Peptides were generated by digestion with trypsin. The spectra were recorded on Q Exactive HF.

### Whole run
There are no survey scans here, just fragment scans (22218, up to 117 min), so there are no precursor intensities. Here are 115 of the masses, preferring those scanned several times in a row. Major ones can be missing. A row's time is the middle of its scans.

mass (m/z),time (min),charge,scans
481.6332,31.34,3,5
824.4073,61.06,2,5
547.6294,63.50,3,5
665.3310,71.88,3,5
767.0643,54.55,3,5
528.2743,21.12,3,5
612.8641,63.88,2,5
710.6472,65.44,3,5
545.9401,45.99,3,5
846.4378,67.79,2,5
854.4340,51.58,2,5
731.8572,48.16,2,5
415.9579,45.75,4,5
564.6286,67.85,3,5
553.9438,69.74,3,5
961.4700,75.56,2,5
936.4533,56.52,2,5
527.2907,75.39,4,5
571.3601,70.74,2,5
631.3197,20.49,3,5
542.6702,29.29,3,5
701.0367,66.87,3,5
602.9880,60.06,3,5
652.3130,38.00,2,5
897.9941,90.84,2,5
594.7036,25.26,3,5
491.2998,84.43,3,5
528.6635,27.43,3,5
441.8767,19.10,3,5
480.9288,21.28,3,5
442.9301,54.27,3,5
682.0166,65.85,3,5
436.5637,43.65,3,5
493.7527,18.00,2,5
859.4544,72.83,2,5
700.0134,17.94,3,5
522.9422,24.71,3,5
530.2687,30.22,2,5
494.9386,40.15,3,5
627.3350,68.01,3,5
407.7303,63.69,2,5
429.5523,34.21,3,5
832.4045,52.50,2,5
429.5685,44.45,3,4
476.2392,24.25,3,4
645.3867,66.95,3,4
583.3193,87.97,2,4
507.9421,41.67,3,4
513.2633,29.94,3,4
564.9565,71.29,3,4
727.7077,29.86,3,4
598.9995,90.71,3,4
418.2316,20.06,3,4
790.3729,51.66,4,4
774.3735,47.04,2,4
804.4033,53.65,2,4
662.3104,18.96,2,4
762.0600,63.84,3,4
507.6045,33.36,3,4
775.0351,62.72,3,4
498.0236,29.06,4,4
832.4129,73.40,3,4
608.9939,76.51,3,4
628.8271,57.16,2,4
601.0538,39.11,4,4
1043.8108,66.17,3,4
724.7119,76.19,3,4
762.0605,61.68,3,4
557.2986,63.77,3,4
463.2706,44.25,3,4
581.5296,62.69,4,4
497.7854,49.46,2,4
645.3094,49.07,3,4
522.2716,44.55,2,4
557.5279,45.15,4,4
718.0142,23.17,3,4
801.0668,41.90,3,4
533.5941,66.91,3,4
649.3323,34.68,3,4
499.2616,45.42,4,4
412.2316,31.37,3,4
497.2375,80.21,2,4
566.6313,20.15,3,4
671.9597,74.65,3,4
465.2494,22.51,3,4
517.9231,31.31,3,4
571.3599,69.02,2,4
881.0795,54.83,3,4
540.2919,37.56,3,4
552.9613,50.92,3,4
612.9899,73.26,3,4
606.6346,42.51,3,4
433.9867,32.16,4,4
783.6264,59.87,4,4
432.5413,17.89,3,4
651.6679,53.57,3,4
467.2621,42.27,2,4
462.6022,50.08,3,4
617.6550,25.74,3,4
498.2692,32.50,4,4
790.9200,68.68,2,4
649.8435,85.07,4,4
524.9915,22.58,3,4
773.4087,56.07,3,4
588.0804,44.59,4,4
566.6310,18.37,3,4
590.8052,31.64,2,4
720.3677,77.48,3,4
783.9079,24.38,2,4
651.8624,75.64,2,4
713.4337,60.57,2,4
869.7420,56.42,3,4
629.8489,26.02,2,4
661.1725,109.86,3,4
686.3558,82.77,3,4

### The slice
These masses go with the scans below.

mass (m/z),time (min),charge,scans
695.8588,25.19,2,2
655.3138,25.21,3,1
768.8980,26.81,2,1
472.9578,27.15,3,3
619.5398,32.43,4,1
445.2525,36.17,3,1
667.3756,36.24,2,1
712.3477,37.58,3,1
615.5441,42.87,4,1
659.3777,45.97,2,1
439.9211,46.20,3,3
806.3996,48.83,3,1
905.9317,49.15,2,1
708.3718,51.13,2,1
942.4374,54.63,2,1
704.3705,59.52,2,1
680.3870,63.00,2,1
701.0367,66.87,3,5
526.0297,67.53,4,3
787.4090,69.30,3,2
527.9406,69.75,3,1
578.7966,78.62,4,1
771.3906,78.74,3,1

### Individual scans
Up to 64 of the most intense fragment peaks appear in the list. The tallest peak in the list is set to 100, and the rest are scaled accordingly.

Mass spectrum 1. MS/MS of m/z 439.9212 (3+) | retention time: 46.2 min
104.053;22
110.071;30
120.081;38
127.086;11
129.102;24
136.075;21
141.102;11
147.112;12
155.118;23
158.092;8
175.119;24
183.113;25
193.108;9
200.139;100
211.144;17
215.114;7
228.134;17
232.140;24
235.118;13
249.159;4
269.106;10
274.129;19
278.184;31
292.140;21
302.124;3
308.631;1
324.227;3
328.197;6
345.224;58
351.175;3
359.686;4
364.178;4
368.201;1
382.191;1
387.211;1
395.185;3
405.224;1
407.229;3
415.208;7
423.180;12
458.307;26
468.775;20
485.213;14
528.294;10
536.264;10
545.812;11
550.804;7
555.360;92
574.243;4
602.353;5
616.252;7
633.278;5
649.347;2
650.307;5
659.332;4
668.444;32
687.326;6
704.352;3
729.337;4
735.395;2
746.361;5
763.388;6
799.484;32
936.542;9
Candidate sequences:
1. NLGPHMLPLIGR: 99%
Assigned peaks: [(104.053, "imm(M)"), (110.071, "imm(H)"), (158.092, "y1-17"), (175.119, "y1"), (200.139, "a2"), (211.144, "internal-LP"), (215.114, "y2-17"), (228.134, "b2"), (232.140, "y2"), (235.118, "internal-PH"), (269.106, "internal-HM"), (278.184, "y5^2"), (292.140, "internal-GPH"), (324.227, "internal-LPL"), (328.197, "y3-17"), (345.224, "y3"), (382.191, "internal-HML"), (405.224, "internal-LGPH"), (423.180, "internal-GPHM"), (458.307, "y4"), (468.775, "y8^2"), (545.812, "y10^2"), (555.360, "y5"), (602.353, "y11^2"), (633.278, "b6-17"), (650.307, "b6"), (668.444, "y6"), (735.395, "a7"), (746.361, "b7-17"), (763.388, "b7"), (799.484, "y7"), (936.542, "y8")]

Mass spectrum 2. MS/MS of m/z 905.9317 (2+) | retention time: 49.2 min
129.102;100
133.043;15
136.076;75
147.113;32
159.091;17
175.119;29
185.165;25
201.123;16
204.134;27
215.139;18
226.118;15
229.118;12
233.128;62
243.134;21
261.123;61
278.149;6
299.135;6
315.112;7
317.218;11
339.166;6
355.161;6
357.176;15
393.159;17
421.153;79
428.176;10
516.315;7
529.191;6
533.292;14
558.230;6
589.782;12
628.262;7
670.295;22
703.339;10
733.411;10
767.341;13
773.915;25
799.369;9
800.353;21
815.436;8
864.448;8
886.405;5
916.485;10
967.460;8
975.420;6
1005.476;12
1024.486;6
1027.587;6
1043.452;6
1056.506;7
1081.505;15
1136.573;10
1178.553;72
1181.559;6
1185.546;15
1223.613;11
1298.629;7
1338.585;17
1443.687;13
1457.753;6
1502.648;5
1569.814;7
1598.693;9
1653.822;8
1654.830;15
Candidate sequences:
1. LVPYC[+57.0215]PGC[+57.0215]MTVSEIGK: 99%
Assigned peaks: [(129.102, "y1-18"), (133.043, "imm(C(cam))"), (136.076, "imm(Y)"), (147.113, "y1"), (185.165, "a2"), (204.134, "y2"), (315.112, "internal-C[+57.0215]PG"), (317.218, "y3"), (421.153, "internal-PYC[+57.0215]"), (533.292, "y5"), (589.782, "y11^2"), (733.411, "y7"), (864.448, "y8"), (1024.486, "y9"), (1081.505, "y10"), (1178.553, "y11"), (1338.585, "y12"), (1598.693, "y14")]

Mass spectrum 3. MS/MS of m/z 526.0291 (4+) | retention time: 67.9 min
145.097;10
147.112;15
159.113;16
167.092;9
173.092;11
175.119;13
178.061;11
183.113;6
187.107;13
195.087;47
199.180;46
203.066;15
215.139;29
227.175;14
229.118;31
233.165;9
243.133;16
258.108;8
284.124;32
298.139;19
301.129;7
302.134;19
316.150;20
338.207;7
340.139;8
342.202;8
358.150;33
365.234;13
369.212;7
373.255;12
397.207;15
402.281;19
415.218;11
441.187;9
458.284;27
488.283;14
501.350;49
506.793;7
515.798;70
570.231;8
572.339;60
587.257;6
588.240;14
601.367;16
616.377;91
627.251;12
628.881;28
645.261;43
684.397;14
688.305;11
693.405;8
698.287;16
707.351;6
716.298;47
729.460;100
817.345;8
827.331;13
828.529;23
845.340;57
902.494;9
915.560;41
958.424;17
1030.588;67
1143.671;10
Candidate sequences:
1. GHYTEGAELIDSVLDVVRK: 99%
Assigned peaks: [(147.112, "y1"), (159.113, "internal-SV-28"), (167.092, "a2"), (187.107, "internal-SV"), (195.087, "b2"), (199.180, "internal-LI-28"), (203.066, "internal-DS"), (215.139, "internal-EL-28"), (227.175, "internal-LI"), (229.118, "internal-ID"), (243.133, "internal-EL"), (258.108, "internal-EGA"), (284.124, "internal-DSV-18"), (298.139, "internal-IDS-18"), (301.129, "internal-HY"), (302.134, "internal-DSV"), (316.150, "internal-IDS"), (340.139, "b3-18"), (342.202, "internal-LID"), (358.150, "b3"), (365.234, "y6^2"), (402.281, "y3"), (415.218, "internal-IDSV"), (441.187, "b4-18"), (458.284, "y8^2"), (501.350, "y4"), (506.793, "y9-18^2"), (515.798, "y9^2"), (570.231, "b5-18"), (572.339, "y10^2"), (588.240, "b5"), (616.377, "y5"), (627.251, "b6-18"), (628.881, "y11^2"), (645.261, "b6"), (684.397, "y12-18^2"), (688.305, "a7"), (693.405, "y12^2"), (698.287, "b7-18"), (716.298, "b7"), (729.460, "y6"), (817.345, "a8"), (827.331, "b8-18"), (828.529, "y7"), (845.340, "b8"), (915.560, "y8"), (958.424, "b9"), (1030.588, "y9"), (1143.671, "y10")]

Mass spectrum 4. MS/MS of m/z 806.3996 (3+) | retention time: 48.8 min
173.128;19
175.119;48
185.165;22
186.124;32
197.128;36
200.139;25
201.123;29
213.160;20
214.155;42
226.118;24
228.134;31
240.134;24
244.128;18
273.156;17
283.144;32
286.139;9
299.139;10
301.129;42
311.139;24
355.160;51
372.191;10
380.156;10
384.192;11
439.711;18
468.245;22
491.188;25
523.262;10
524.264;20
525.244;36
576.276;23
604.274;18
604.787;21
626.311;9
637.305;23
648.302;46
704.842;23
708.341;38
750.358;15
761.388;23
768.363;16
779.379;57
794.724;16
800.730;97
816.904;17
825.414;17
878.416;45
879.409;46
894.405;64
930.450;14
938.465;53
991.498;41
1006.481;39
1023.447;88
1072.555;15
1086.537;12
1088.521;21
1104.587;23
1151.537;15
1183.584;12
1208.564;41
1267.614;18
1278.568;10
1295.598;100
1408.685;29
Candidate sequences:
1. QLFH[+15.9949]PEQLISGKEDAANNYAR: 75%
Assigned peaks: [(173.128, "internal-IS-28"), (175.119, "y1"), (186.124, "internal-GK"), (201.123, "internal-IS"), (214.155, "a2"), (273.156, "internal-SGK"), (301.129, "internal-FH[+15.9949]"), (355.160, "internal-PEQ"), (372.191, "b3-17"), (380.156, "internal-H[+15.9949]PE"), (439.711, "b7-18^2"), (468.245, "internal-PEQL"), (523.262, "y4"), (524.264, "b4-18"), (525.244, "b4-17"), (576.276, "y10^2"), (604.787, "y11^2"), (637.305, "y5"), (648.302, "y12^2"), (704.842, "y13^2"), (708.341, "y6"), (750.358, "b6-18"), (761.388, "y14^2"), (768.363, "b6"), (779.379, "y7"), (800.730, "precursor-17^3"), (816.904, "y15-17^2"), (825.414, "y15^2"), (878.416, "b7-18"), (894.405, "y8"), (938.465, "y17^2"), (991.498, "b8-18"), (1006.481, "y18-17^2"), (1023.447, "y9"), (1088.521, "y19^2"), (1104.587, "b9-18"), (1151.537, "y10"), (1208.564, "y11"), (1278.568, "y12-17"), (1295.598, "y12"), (1408.685, "y13")]

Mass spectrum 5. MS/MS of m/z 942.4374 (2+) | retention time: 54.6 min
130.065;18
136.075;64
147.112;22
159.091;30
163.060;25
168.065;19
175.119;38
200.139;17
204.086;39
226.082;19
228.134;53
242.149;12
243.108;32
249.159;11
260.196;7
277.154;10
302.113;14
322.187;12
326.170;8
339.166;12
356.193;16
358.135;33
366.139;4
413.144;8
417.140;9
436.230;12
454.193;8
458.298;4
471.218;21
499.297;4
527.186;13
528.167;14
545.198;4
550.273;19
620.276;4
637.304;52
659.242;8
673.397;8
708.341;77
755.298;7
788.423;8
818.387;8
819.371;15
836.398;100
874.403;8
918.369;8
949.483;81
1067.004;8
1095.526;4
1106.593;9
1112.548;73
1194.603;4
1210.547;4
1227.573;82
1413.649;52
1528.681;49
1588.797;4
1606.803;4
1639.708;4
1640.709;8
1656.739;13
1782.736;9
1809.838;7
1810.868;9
Candidate sequences:
1. LNQDWDYLQASNNFR: 50%
2. INQDWDYLQASNNFR: 50%
Mass alone cannot separate the I and L versions.
Assigned peaks (first sequence): [(136.075, "imm(Y)"), (159.091, "imm(W)"), (175.119, "y1"), (200.139, "a2"), (228.134, "b2"), (242.149, "internal-LQ"), (243.108, "internal-NQ"), (249.159, "internal-YL-28"), (277.154, "internal-YL"), (302.113, "internal-DW"), (322.187, "y2"), (339.166, "b3-17"), (356.193, "b3"), (358.135, "internal-NQD"), (417.140, "internal-DWD"), (436.230, "y3"), (454.193, "b4-17"), (471.218, "b4"), (545.198, "internal-QDWD"), (550.273, "y4"), (620.276, "y5-17"), (637.304, "y5"), (708.341, "y6"), (755.298, "b6-17"), (818.387, "y7-18"), (819.371, "y7-17"), (836.398, "y7"), (918.369, "b7-17"), (949.483, "y8"), (1095.526, "y9-17"), (1112.548, "y9"), (1210.547, "y10-17"), (1227.573, "y10"), (1413.649, "y11"), (1528.681, "y12"), (1639.708, "y13-17"), (1640.709, "y13-17 iso1"), (1656.739, "y13")]

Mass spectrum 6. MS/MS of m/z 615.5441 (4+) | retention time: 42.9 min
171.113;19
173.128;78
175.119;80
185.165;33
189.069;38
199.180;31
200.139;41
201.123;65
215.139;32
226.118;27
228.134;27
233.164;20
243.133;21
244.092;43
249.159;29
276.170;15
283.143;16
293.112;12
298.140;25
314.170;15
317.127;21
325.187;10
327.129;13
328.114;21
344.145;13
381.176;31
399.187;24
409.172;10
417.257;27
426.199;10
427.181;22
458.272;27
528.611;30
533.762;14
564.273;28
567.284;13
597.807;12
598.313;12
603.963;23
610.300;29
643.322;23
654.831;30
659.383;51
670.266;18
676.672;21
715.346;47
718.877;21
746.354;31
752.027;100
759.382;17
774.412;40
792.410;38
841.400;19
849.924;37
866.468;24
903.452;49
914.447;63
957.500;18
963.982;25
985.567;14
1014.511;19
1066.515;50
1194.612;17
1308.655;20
Candidate sequences:
1. GMQDTVEDFKNKYEDEINKR: 99%
Assigned peaks: [(175.119, "y1"), (189.069, "b2"), (317.127, "b3"), (344.145, "internal-VED"), (417.257, "y3"), (528.611, "y12^3"), (533.762, "y8^2"), (597.807, "y9^2"), (598.313, "y9^2 iso1"), (654.831, "y10^2"), (659.383, "y5"), (676.672, "y16^3"), (718.877, "y11^2"), (774.412, "y6"), (792.410, "y12^2"), (849.924, "y13^2"), (903.452, "y7"), (914.447, "y14^2"), (963.982, "y15^2"), (1014.511, "y16^2"), (1066.515, "y8"), (1194.612, "y9"), (1308.655, "y10")]

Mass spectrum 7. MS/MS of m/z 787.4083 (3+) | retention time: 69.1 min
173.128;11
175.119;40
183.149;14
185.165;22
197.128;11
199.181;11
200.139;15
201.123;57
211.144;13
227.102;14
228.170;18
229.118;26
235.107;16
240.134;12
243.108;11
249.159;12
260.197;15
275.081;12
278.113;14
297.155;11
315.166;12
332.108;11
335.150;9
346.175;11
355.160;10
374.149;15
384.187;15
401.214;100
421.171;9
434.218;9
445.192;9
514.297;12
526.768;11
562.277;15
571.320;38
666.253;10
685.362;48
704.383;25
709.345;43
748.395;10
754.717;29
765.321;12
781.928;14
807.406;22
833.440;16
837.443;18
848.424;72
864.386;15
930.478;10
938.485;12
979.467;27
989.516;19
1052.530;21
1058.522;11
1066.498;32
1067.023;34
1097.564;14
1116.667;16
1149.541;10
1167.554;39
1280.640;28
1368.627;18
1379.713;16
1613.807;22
Candidate sequences: no peptide assigned

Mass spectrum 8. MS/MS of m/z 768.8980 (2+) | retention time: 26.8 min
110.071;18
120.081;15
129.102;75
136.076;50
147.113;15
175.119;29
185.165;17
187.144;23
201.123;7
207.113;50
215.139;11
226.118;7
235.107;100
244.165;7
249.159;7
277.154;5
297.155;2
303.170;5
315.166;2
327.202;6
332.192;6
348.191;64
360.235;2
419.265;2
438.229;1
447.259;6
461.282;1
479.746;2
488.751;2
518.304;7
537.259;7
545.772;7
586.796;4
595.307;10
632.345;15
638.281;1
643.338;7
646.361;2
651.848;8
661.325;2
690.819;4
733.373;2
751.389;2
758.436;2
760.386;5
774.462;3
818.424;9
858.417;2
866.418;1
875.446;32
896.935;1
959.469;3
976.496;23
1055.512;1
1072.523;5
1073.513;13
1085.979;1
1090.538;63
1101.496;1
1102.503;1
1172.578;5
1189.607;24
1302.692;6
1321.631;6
Candidate sequences:
1. AYLVNTGWNGTGKR: 99%
Assigned peaks: [(136.076, "imm(Y)"), (175.119, "y1"), (207.113, "a2"), (235.107, "b2"), (249.159, "internal-YL-28"), (277.154, "internal-YL"), (297.155, "internal-VNT-18"), (315.166, "internal-VNT"), (327.202, "internal-LVN"), (348.191, "b3"), (360.235, "y3"), (419.265, "a4"), (438.229, "y8^2"), (447.259, "b4"), (461.282, "y4"), (479.746, "y9-18^2"), (488.751, "y9^2"), (518.304, "y5"), (537.259, "y10-17^2"), (545.772, "y10^2"), (586.796, "y11-17^2"), (595.307, "y11^2"), (632.345, "y6"), (643.338, "y12-17^2"), (651.848, "y12^2"), (733.373, "y13^2"), (760.386, "precursor-17^2"), (818.424, "y7"), (858.417, "y8-17"), (875.446, "y8"), (959.469, "y9-17"), (976.496, "y9"), (1072.523, "y10-18"), (1073.513, "y10-17"), (1090.538, "y10"), (1172.578, "y11-17"), (1189.607, "y11"), (1302.692, "y12")]

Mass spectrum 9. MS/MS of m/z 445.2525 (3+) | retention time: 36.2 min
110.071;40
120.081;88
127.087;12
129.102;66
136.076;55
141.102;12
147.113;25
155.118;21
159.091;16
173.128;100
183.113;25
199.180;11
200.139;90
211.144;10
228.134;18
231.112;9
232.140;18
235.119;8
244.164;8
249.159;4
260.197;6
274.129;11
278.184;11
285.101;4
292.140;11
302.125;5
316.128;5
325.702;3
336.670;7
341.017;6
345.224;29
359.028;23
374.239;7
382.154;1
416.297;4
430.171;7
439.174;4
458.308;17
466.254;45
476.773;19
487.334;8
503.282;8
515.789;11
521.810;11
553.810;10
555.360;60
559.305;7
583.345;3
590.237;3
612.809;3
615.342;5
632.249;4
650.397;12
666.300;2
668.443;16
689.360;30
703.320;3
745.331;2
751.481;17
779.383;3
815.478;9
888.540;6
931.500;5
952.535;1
Relative to scan 1, this peptide measures about 15.99 Da heavier. Shared peaks include scan 1's b2, y2, y3, y4, y5, y5^2 and y6. Moved by the same mass, divided by the ion's charge: scan 1's b6 to 666.300, b7 to 779.383, y7 to 815.478, y8 to 952.535, y8^2 to 476.773.
Candidate sequences:
1. NLGPHM[+15.9949]LPLIGR: 99%
Assigned peaks: [(110.071, "imm(H)"), (200.139, "a2"), (228.134, "b2"), (232.140, "y2"), (278.184, "y5^2"), (292.140, "internal-GPH"), (345.224, "y3"), (382.154, "internal-PHM[+15.9949]"), (439.174, "internal-GPHM[+15.9949]"), (458.308, "y4"), (476.773, "y8^2"), (521.810, "y10-64^2"), (553.810, "y10^2"), (555.360, "y5"), (666.300, "b6"), (668.443, "y6"), (751.481, "y7-64"), (779.383, "b7"), (815.478, "y7"), (888.540, "y8-64"), (952.535, "y8")]

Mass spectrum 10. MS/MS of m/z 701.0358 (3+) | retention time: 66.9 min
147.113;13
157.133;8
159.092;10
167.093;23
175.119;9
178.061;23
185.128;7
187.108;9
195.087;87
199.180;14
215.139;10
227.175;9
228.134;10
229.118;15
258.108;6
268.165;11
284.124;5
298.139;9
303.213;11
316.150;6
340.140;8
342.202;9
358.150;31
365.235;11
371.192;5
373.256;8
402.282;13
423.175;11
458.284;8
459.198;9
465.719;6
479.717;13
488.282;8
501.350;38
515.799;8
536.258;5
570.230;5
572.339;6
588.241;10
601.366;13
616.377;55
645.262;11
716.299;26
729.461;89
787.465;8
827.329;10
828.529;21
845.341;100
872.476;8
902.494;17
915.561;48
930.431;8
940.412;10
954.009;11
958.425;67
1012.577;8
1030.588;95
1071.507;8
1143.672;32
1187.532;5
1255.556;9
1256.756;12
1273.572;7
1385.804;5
Same neutral mass as scan 3, at another charge. Shared peaks include scan 3's y6^2, y7, y8, y8^2, y9, y9^2, y10 and y10^2.
Candidate sequences:
1. GHYTEGAELIDSVLDVVRK: 99%
Assigned peaks: [(147.113, "y1"), (167.093, "a2"), (187.108, "internal-SV"), (195.087, "b2"), (199.180, "internal-LI-28"), (227.175, "internal-LI"), (229.118, "internal-ID"), (258.108, "internal-EGA"), (298.139, "internal-IDS-18"), (303.213, "y2"), (316.150, "internal-IDS"), (340.140, "b3-18"), (342.202, "internal-LID"), (358.150, "b3"), (365.235, "y6^2"), (371.192, "internal-GAEL"), (402.282, "y3"), (423.175, "b8^2"), (458.284, "y8^2"), (459.198, "b4"), (479.717, "b9^2"), (501.350, "y4"), (515.799, "y9^2"), (536.258, "b10^2"), (570.230, "b5-18"), (572.339, "y10^2"), (588.241, "b5"), (616.377, "y5"), (645.262, "b6"), (716.299, "b7"), (729.461, "y6"), (827.329, "b8-18"), (828.529, "y7"), (845.341, "b8"), (872.476, "y16^2"), (915.561, "y8"), (930.431, "a9"), (940.412, "b9-18"), (954.009, "y17^2"), (958.425, "b9"), (1012.577, "y9-18"), (1030.588, "y9"), (1071.507, "b10"), (1143.672, "y10"), (1255.556, "b12-18"), (1256.756, "y11"), (1273.572, "b12"), (1385.804, "y12")]

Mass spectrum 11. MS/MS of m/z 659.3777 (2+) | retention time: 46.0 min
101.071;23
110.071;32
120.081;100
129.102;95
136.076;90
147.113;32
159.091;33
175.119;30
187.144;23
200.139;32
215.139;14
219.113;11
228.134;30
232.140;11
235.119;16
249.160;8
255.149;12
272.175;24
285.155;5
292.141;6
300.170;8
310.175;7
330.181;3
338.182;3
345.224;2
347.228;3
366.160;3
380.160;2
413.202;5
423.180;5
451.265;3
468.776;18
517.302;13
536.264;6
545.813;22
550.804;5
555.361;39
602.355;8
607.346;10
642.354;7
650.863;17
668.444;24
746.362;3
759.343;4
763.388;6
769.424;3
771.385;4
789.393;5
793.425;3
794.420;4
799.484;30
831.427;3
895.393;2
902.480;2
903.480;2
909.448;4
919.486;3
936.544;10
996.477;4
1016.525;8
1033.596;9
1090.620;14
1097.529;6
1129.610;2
The same neutral mass as scan 1, at another charge and at about the same time. Shared peaks include that scan's y3, y5, y6, y7, y8, y8^2, y10^2 and y11^2.
Candidate sequences:
1. NLGPHMLPLIGR: 99%
Assigned peaks: [(110.071, "imm(H)"), (175.119, "y1"), (200.139, "a2"), (228.134, "b2"), (232.140, "y2"), (285.155, "b3"), (292.141, "internal-GPH"), (345.224, "y3"), (366.160, "internal-PHM"), (423.180, "internal-GPHM"), (468.776, "y8^2"), (517.302, "y9^2"), (545.813, "y10^2"), (555.361, "y5"), (602.355, "y11^2"), (650.863, "precursor-17^2"), (668.444, "y6"), (746.362, "b7-17"), (763.388, "b7"), (799.484, "y7"), (936.544, "y8"), (1033.596, "y9"), (1090.620, "y10")]

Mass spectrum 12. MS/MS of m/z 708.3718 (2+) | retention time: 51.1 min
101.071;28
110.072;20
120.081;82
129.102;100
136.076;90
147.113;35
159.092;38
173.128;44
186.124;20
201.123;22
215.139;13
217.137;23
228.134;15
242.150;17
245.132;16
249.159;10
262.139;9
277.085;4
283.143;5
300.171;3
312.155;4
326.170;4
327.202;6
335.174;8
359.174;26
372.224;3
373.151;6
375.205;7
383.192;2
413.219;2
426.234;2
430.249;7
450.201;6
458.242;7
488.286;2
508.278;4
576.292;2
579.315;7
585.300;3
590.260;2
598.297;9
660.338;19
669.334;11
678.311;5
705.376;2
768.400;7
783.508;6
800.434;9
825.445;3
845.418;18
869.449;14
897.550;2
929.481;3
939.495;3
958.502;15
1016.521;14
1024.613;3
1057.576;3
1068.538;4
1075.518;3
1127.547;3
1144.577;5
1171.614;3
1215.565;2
Candidate sequences:
1. MLNVIGQPIDGMK: 99%
Assigned peaks: [(101.071, "imm(Q)"), (129.102, "y1-18"), (147.113, "y1"), (217.137, "a2"), (245.132, "b2"), (326.170, "internal-PID"), (327.202, "internal-LNV"), (335.174, "y3"), (359.174, "b3"), (383.192, "internal-PIDG"), (430.249, "a4"), (450.201, "y4"), (458.242, "b4"), (660.338, "y6"), (845.418, "y8"), (958.502, "y9"), (1057.576, "y10"), (1171.614, "y11")]

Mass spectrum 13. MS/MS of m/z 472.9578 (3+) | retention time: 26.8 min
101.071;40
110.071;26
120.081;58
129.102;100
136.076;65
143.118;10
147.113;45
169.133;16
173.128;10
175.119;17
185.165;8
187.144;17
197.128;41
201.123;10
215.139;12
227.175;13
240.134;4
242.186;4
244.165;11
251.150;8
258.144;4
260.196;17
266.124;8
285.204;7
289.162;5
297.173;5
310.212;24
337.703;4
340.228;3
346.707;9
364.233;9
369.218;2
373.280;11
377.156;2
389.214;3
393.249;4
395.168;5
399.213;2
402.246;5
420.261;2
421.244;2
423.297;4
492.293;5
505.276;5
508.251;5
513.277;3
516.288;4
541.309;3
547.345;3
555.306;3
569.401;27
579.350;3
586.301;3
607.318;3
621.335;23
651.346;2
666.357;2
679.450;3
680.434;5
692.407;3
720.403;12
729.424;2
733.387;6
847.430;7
Candidate sequences: no peptide assigned

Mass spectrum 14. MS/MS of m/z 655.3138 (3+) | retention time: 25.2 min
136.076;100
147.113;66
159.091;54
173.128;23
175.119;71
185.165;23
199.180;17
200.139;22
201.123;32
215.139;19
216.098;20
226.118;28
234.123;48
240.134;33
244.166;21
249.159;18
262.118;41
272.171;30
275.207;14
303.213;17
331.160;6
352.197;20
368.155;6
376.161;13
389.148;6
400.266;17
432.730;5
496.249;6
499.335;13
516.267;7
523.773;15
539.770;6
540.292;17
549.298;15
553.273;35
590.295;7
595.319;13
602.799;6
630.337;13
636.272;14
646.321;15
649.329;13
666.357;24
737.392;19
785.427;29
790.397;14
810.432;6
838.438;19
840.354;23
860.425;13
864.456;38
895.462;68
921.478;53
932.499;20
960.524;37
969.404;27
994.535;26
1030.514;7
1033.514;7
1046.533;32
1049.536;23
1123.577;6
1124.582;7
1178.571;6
Candidate sequences:
1. HGTVDGSWEVGTAAYEKR at M+1: 99%
Assigned peaks: [(136.076, "imm(Y)"), (159.091, "imm(W)"), (175.119, "y1"), (303.213, "y2"), (595.319, "y4"), (636.272, "b7-18"), (646.321, "y11-18^2"), (649.329, "y5-17"), (666.357, "y5"), (737.392, "y6"), (838.438, "y7"), (840.354, "b8"), (895.462, "y8"), (969.404, "b9"), (994.535, "y9"), (1123.577, "y10"), (1124.582, "y10 iso1")]

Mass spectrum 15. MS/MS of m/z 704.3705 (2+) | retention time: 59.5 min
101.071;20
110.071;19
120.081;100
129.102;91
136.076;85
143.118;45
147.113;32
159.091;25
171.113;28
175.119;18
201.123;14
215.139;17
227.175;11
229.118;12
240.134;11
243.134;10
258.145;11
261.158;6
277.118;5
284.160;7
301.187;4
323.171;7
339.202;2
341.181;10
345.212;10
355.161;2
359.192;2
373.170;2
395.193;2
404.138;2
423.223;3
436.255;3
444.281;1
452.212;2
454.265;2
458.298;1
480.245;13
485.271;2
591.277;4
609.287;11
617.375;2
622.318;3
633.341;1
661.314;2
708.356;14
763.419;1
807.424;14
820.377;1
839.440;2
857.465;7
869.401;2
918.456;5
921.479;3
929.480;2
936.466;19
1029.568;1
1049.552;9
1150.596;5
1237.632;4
Candidate sequences:
1. GLSTLEVVEGFEK: 99%
Assigned peaks: [(120.081, "imm(F)"), (129.102, "y1-18"), (143.118, "a2"), (147.113, "y1"), (171.113, "b2"), (201.123, "internal-LS"), (215.139, "internal-TL"), (229.118, "internal-EV"), (240.134, "b3-18"), (243.134, "internal-LE"), (258.145, "b3"), (277.118, "internal-FE"), (341.181, "b4-18"), (359.192, "b4"), (423.223, "y3"), (454.265, "b5-18"), (480.245, "y4"), (591.277, "y5-18"), (609.287, "y5"), (708.356, "y6"), (807.424, "y7"), (918.456, "y8-18"), (936.466, "y8"), (1049.552, "y9"), (1150.596, "y10"), (1237.632, "y11")]

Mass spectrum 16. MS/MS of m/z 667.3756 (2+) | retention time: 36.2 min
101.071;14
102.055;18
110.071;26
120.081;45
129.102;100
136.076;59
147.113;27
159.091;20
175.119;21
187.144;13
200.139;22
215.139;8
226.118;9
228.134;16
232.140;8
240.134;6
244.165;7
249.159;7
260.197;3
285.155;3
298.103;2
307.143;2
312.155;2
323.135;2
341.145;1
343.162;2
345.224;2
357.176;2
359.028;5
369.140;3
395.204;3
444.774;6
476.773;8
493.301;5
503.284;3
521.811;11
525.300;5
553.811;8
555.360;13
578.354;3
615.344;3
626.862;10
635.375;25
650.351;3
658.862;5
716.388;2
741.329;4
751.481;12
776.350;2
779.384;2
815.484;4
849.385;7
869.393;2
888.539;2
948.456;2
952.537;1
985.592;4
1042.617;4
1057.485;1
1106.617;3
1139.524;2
Same neutral mass as scan 9, in a different charge state and at about the same time. The peaks in common include scan 9's b7, y2, y3, y5, y7, y8, y8^2 and y10^2.
Candidate sequences:
1. NLGPHM[+15.9949]LPLIGR: 99%
Assigned peaks: [(110.071, "imm(H)"), (175.119, "y1"), (200.139, "a2"), (228.134, "b2"), (232.140, "y2"), (285.155, "b3"), (345.224, "y3"), (444.774, "y8-64^2"), (476.773, "y8^2"), (493.301, "y9-64^2"), (521.811, "y10-64^2"), (525.300, "y9^2"), (553.811, "y10^2"), (555.360, "y5"), (635.375, "precursor-64^2"), (658.862, "precursor-17^2"), (751.481, "y7-64"), (779.384, "b7"), (815.484, "y7"), (888.539, "y8-64"), (952.537, "y8"), (985.592, "y9-64"), (1042.617, "y10-64"), (1106.617, "y10")]

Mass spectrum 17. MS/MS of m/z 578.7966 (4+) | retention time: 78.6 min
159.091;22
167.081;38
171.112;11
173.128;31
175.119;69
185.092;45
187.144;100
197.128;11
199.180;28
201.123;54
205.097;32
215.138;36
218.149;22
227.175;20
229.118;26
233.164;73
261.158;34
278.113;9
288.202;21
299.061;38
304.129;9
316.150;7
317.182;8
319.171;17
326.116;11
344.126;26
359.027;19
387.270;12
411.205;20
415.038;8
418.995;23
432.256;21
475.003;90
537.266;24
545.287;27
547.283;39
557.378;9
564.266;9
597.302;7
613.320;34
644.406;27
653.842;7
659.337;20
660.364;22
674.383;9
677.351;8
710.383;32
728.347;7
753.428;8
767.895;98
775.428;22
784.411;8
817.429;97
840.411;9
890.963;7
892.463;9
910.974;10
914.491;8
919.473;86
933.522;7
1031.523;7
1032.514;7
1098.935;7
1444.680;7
Candidate sequences:
1. EMTLGFVDLLRDDFIEKDR: 99%
Assigned peaks: [(175.119, "y1"), (344.126, "b3-18"), (545.287, "y13^3"), (547.283, "y4"), (597.302, "y9^2"), (613.320, "y15^3"), (653.842, "y10^2"), (660.364, "y5"), (710.383, "y11^2"), (767.895, "y12^2"), (817.429, "y13^2"), (890.963, "y14^2"), (919.473, "y15^2")]

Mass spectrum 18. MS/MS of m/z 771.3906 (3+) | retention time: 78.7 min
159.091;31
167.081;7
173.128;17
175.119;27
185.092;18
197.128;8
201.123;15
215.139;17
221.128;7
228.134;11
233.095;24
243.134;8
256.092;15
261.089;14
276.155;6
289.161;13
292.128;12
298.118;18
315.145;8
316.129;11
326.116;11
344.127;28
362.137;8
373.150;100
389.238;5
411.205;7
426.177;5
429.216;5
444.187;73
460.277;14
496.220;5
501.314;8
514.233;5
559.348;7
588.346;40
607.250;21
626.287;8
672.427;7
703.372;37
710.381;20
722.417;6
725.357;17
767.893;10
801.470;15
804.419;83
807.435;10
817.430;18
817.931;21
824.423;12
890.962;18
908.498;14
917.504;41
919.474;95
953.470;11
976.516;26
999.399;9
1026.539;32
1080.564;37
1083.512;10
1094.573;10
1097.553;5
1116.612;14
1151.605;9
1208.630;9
Same neutral mass as scan 17, in a different charge state and at about the same time. Recurring here: scan 17's y1, y11^2, y12^2, y13^2, y14^2 and y15^2.
Candidate sequences:
1. EMTLGFVDLLRDDFIEKDR: 99%
Assigned peaks: [(175.119, "y1"), (233.095, "a2"), (261.089, "b2"), (344.127, "b3-18"), (362.137, "b3"), (514.233, "b5-18"), (710.381, "y11^2"), (767.893, "y12^2"), (807.435, "y6"), (817.430, "y13^2"), (817.931, "y13^2 iso1"), (890.962, "y14^2"), (919.474, "y15^2"), (1026.539, "y17^2")]

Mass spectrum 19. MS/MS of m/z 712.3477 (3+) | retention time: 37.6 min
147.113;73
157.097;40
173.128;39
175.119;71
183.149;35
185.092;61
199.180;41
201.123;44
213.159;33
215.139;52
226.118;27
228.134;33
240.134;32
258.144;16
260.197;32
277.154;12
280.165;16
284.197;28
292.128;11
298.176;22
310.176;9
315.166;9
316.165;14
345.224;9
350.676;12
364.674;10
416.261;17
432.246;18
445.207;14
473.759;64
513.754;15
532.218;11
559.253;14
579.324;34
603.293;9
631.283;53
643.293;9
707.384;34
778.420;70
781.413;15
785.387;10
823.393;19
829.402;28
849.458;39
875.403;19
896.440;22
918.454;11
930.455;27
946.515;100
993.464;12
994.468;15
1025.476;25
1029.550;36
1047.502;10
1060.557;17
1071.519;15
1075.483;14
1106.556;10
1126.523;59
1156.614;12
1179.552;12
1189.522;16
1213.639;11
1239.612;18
Candidate sequences:
1. AC[+57.0215]GKDVPFAENPAAQYAAVR: 99%
Assigned peaks: [(175.119, "y1"), (240.134, "internal-PAA"), (316.165, "internal-PFA"), (345.224, "y3"), (364.674, "b7^2"), (416.261, "y4"), (445.207, "internal-PFAE"), (473.759, "y9^2"), (532.218, "b5"), (559.253, "internal-PFAEN"), (579.324, "y5"), (603.293, "a6"), (631.283, "b6"), (707.384, "y6"), (778.420, "y7"), (849.458, "y8"), (875.403, "b8"), (946.515, "y9"), (1060.557, "y10"), (1075.483, "b10"), (1189.522, "b11")]

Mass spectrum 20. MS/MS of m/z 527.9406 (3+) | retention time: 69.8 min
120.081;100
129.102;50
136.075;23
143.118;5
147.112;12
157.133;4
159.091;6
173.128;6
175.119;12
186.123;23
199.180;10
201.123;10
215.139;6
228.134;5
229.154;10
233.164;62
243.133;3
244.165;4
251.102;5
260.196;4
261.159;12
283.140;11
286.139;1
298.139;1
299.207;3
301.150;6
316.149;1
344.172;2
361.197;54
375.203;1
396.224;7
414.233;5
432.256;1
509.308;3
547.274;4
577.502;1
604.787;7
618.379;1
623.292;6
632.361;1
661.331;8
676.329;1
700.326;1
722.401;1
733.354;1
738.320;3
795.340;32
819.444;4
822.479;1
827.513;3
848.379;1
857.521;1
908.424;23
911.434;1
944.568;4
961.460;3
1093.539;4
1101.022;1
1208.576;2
Candidate sequences:
1. FILDGKIGDFDWR: 99%
Assigned peaks: [(120.081, "imm(F)"), (159.091, "imm(W)"), (175.119, "y1"), (186.123, "internal-GK"), (233.164, "a2"), (261.159, "b2"), (286.139, "internal-LDG"), (299.207, "internal-GKI"), (301.150, "internal-DGK"), (344.172, "y2-17"), (361.197, "y2"), (414.233, "b8-17^2"), (547.274, "y9^2"), (604.787, "y10^2"), (623.292, "y4"), (661.331, "y11^2"), (738.320, "y5"), (795.340, "y6"), (908.424, "y7"), (1093.539, "y9"), (1208.576, "y10")]

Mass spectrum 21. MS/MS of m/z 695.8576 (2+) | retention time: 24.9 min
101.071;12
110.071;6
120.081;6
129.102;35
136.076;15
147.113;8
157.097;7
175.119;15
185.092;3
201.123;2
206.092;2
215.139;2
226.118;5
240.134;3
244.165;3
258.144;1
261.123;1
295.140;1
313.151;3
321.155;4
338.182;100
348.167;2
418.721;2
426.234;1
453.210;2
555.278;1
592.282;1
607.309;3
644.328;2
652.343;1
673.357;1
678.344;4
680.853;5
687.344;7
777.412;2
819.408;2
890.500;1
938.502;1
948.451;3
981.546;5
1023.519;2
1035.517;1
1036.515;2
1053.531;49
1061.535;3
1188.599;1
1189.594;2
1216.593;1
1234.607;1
Candidate sequences:
1. SPQLENLRDYR: 99%
Assigned peaks: [(101.071, "imm(Q)"), (136.076, "imm(Y)"), (157.097, "a2"), (175.119, "y1"), (185.092, "b2"), (226.118, "internal-PQ"), (295.140, "b3-18"), (313.151, "b3"), (321.155, "y2-17"), (338.182, "y2"), (418.721, "y6^2"), (426.234, "b4"), (453.210, "y3"), (555.278, "b5"), (592.282, "y4-17"), (652.343, "y10^2"), (687.344, "precursor-17^2"), (819.408, "y6-17"), (938.502, "b8"), (948.451, "y7-17"), (1035.517, "b9-18"), (1053.531, "b9"), (1061.535, "y8-17"), (1188.599, "a10"), (1189.594, "y9-17"), (1216.593, "b10")]

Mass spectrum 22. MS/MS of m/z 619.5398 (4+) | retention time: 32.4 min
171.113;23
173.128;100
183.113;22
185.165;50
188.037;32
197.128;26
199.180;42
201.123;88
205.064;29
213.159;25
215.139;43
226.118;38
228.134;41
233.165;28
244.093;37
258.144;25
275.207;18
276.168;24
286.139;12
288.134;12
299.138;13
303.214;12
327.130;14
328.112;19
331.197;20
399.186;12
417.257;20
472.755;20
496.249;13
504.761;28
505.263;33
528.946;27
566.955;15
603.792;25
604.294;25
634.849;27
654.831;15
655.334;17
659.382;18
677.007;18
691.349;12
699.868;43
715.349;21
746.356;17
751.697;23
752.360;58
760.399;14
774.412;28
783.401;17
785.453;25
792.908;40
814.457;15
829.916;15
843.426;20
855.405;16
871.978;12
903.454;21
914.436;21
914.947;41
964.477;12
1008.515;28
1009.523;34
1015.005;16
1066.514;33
Relative to scan 6, this peptide measures about 15.98 Da heavier. Recurring here: that scan's y3, y5, y6, y7, y8, y10^2 and y14^2.
Candidate sequences:
1. GM[+15.9949]QDTVEDFKNKYEDEINKR: 90%
Assigned peaks: [(205.064, "b2"), (303.214, "y2"), (417.257, "y3"), (566.955, "y13^3"), (654.831, "y10^2"), (655.334, "y10^2 iso1"), (659.382, "y5"), (774.412, "y6"), (783.401, "y12-18^2"), (903.454, "y7"), (914.436, "y14^2"), (1066.514, "y8")]

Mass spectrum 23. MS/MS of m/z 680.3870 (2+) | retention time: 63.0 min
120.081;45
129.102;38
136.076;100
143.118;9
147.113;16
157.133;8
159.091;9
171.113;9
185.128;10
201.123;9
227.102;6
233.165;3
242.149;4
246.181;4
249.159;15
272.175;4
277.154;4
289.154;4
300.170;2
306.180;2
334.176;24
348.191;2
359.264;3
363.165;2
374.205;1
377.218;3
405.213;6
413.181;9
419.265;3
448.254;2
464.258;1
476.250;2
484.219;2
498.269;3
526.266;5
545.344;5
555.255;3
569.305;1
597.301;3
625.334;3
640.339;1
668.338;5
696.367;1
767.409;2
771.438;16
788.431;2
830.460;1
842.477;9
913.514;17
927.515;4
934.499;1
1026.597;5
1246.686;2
Candidate sequences:
1. IGYIAAPEWIVK: 99%
Assigned peaks: [(129.102, "y1-18"), (136.076, "imm(Y)"), (143.118, "a2"), (147.113, "y1"), (157.133, "internal-IA-28"), (159.091, "imm(W)"), (171.113, "b2"), (185.128, "internal-IA"), (227.102, "internal-PE"), (246.181, "y2"), (249.159, "internal-YI-28"), (272.175, "internal-WI-28"), (277.154, "internal-YI"), (300.170, "internal-WI"), (306.180, "a3"), (334.176, "b3"), (348.191, "internal-YIA"), (359.264, "y3"), (377.218, "y6-18^2"), (405.213, "internal-GYIA"), (413.181, "internal-PEW"), (448.254, "y8-18^2"), (484.219, "internal-APEW"), (526.266, "internal-PEWI"), (545.344, "y4"), (625.334, "internal-PEWIV"), (771.438, "y6"), (842.477, "y7"), (913.514, "y8"), (1026.597, "y9"), (1246.686, "y11")]

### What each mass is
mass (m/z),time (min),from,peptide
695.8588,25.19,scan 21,SPQLENLRDYR
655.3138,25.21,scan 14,HGTVDGSWEVGTAAYEKR at M+1
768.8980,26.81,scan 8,AYLVNTGWNGTGKR
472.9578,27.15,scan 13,unknown
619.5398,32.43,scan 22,GM[+15.9949]QDTVEDFKNKYEDEINKR
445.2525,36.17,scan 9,NLGPHM[+15.9949]LPLIGR
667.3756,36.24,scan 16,NLGPHM[+15.9949]LPLIGR
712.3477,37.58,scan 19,AC[+57.0215]GKDVPFAENPAAQYAAVR
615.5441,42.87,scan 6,GMQDTVEDFKNKYEDEINKR
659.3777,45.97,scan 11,NLGPHMLPLIGR
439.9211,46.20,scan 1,NLGPHMLPLIGR
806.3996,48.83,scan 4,QLFH[+15.9949]PEQLISGKEDAANNYAR (uncertain)
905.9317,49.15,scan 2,LVPYC[+57.0215]PGC[+57.0215]MTVSEIGK
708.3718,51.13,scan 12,MLNVIGQPIDGMK
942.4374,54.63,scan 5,LNQDWDYLQASNNFR (I or L uncertain)
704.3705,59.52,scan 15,GLSTLEVVEGFEK
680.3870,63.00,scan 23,IGYIAAPEWIVK
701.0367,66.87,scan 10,GHYTEGAELIDSVLDVVRK
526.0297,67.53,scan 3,GHYTEGAELIDSVLDVVRK
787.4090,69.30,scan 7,unknown
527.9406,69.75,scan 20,FILDGKIGDFDWR
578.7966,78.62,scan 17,EMTLGFVDLLRDDFIEKDR
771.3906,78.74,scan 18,EMTLGFVDLLRDDFIEKDR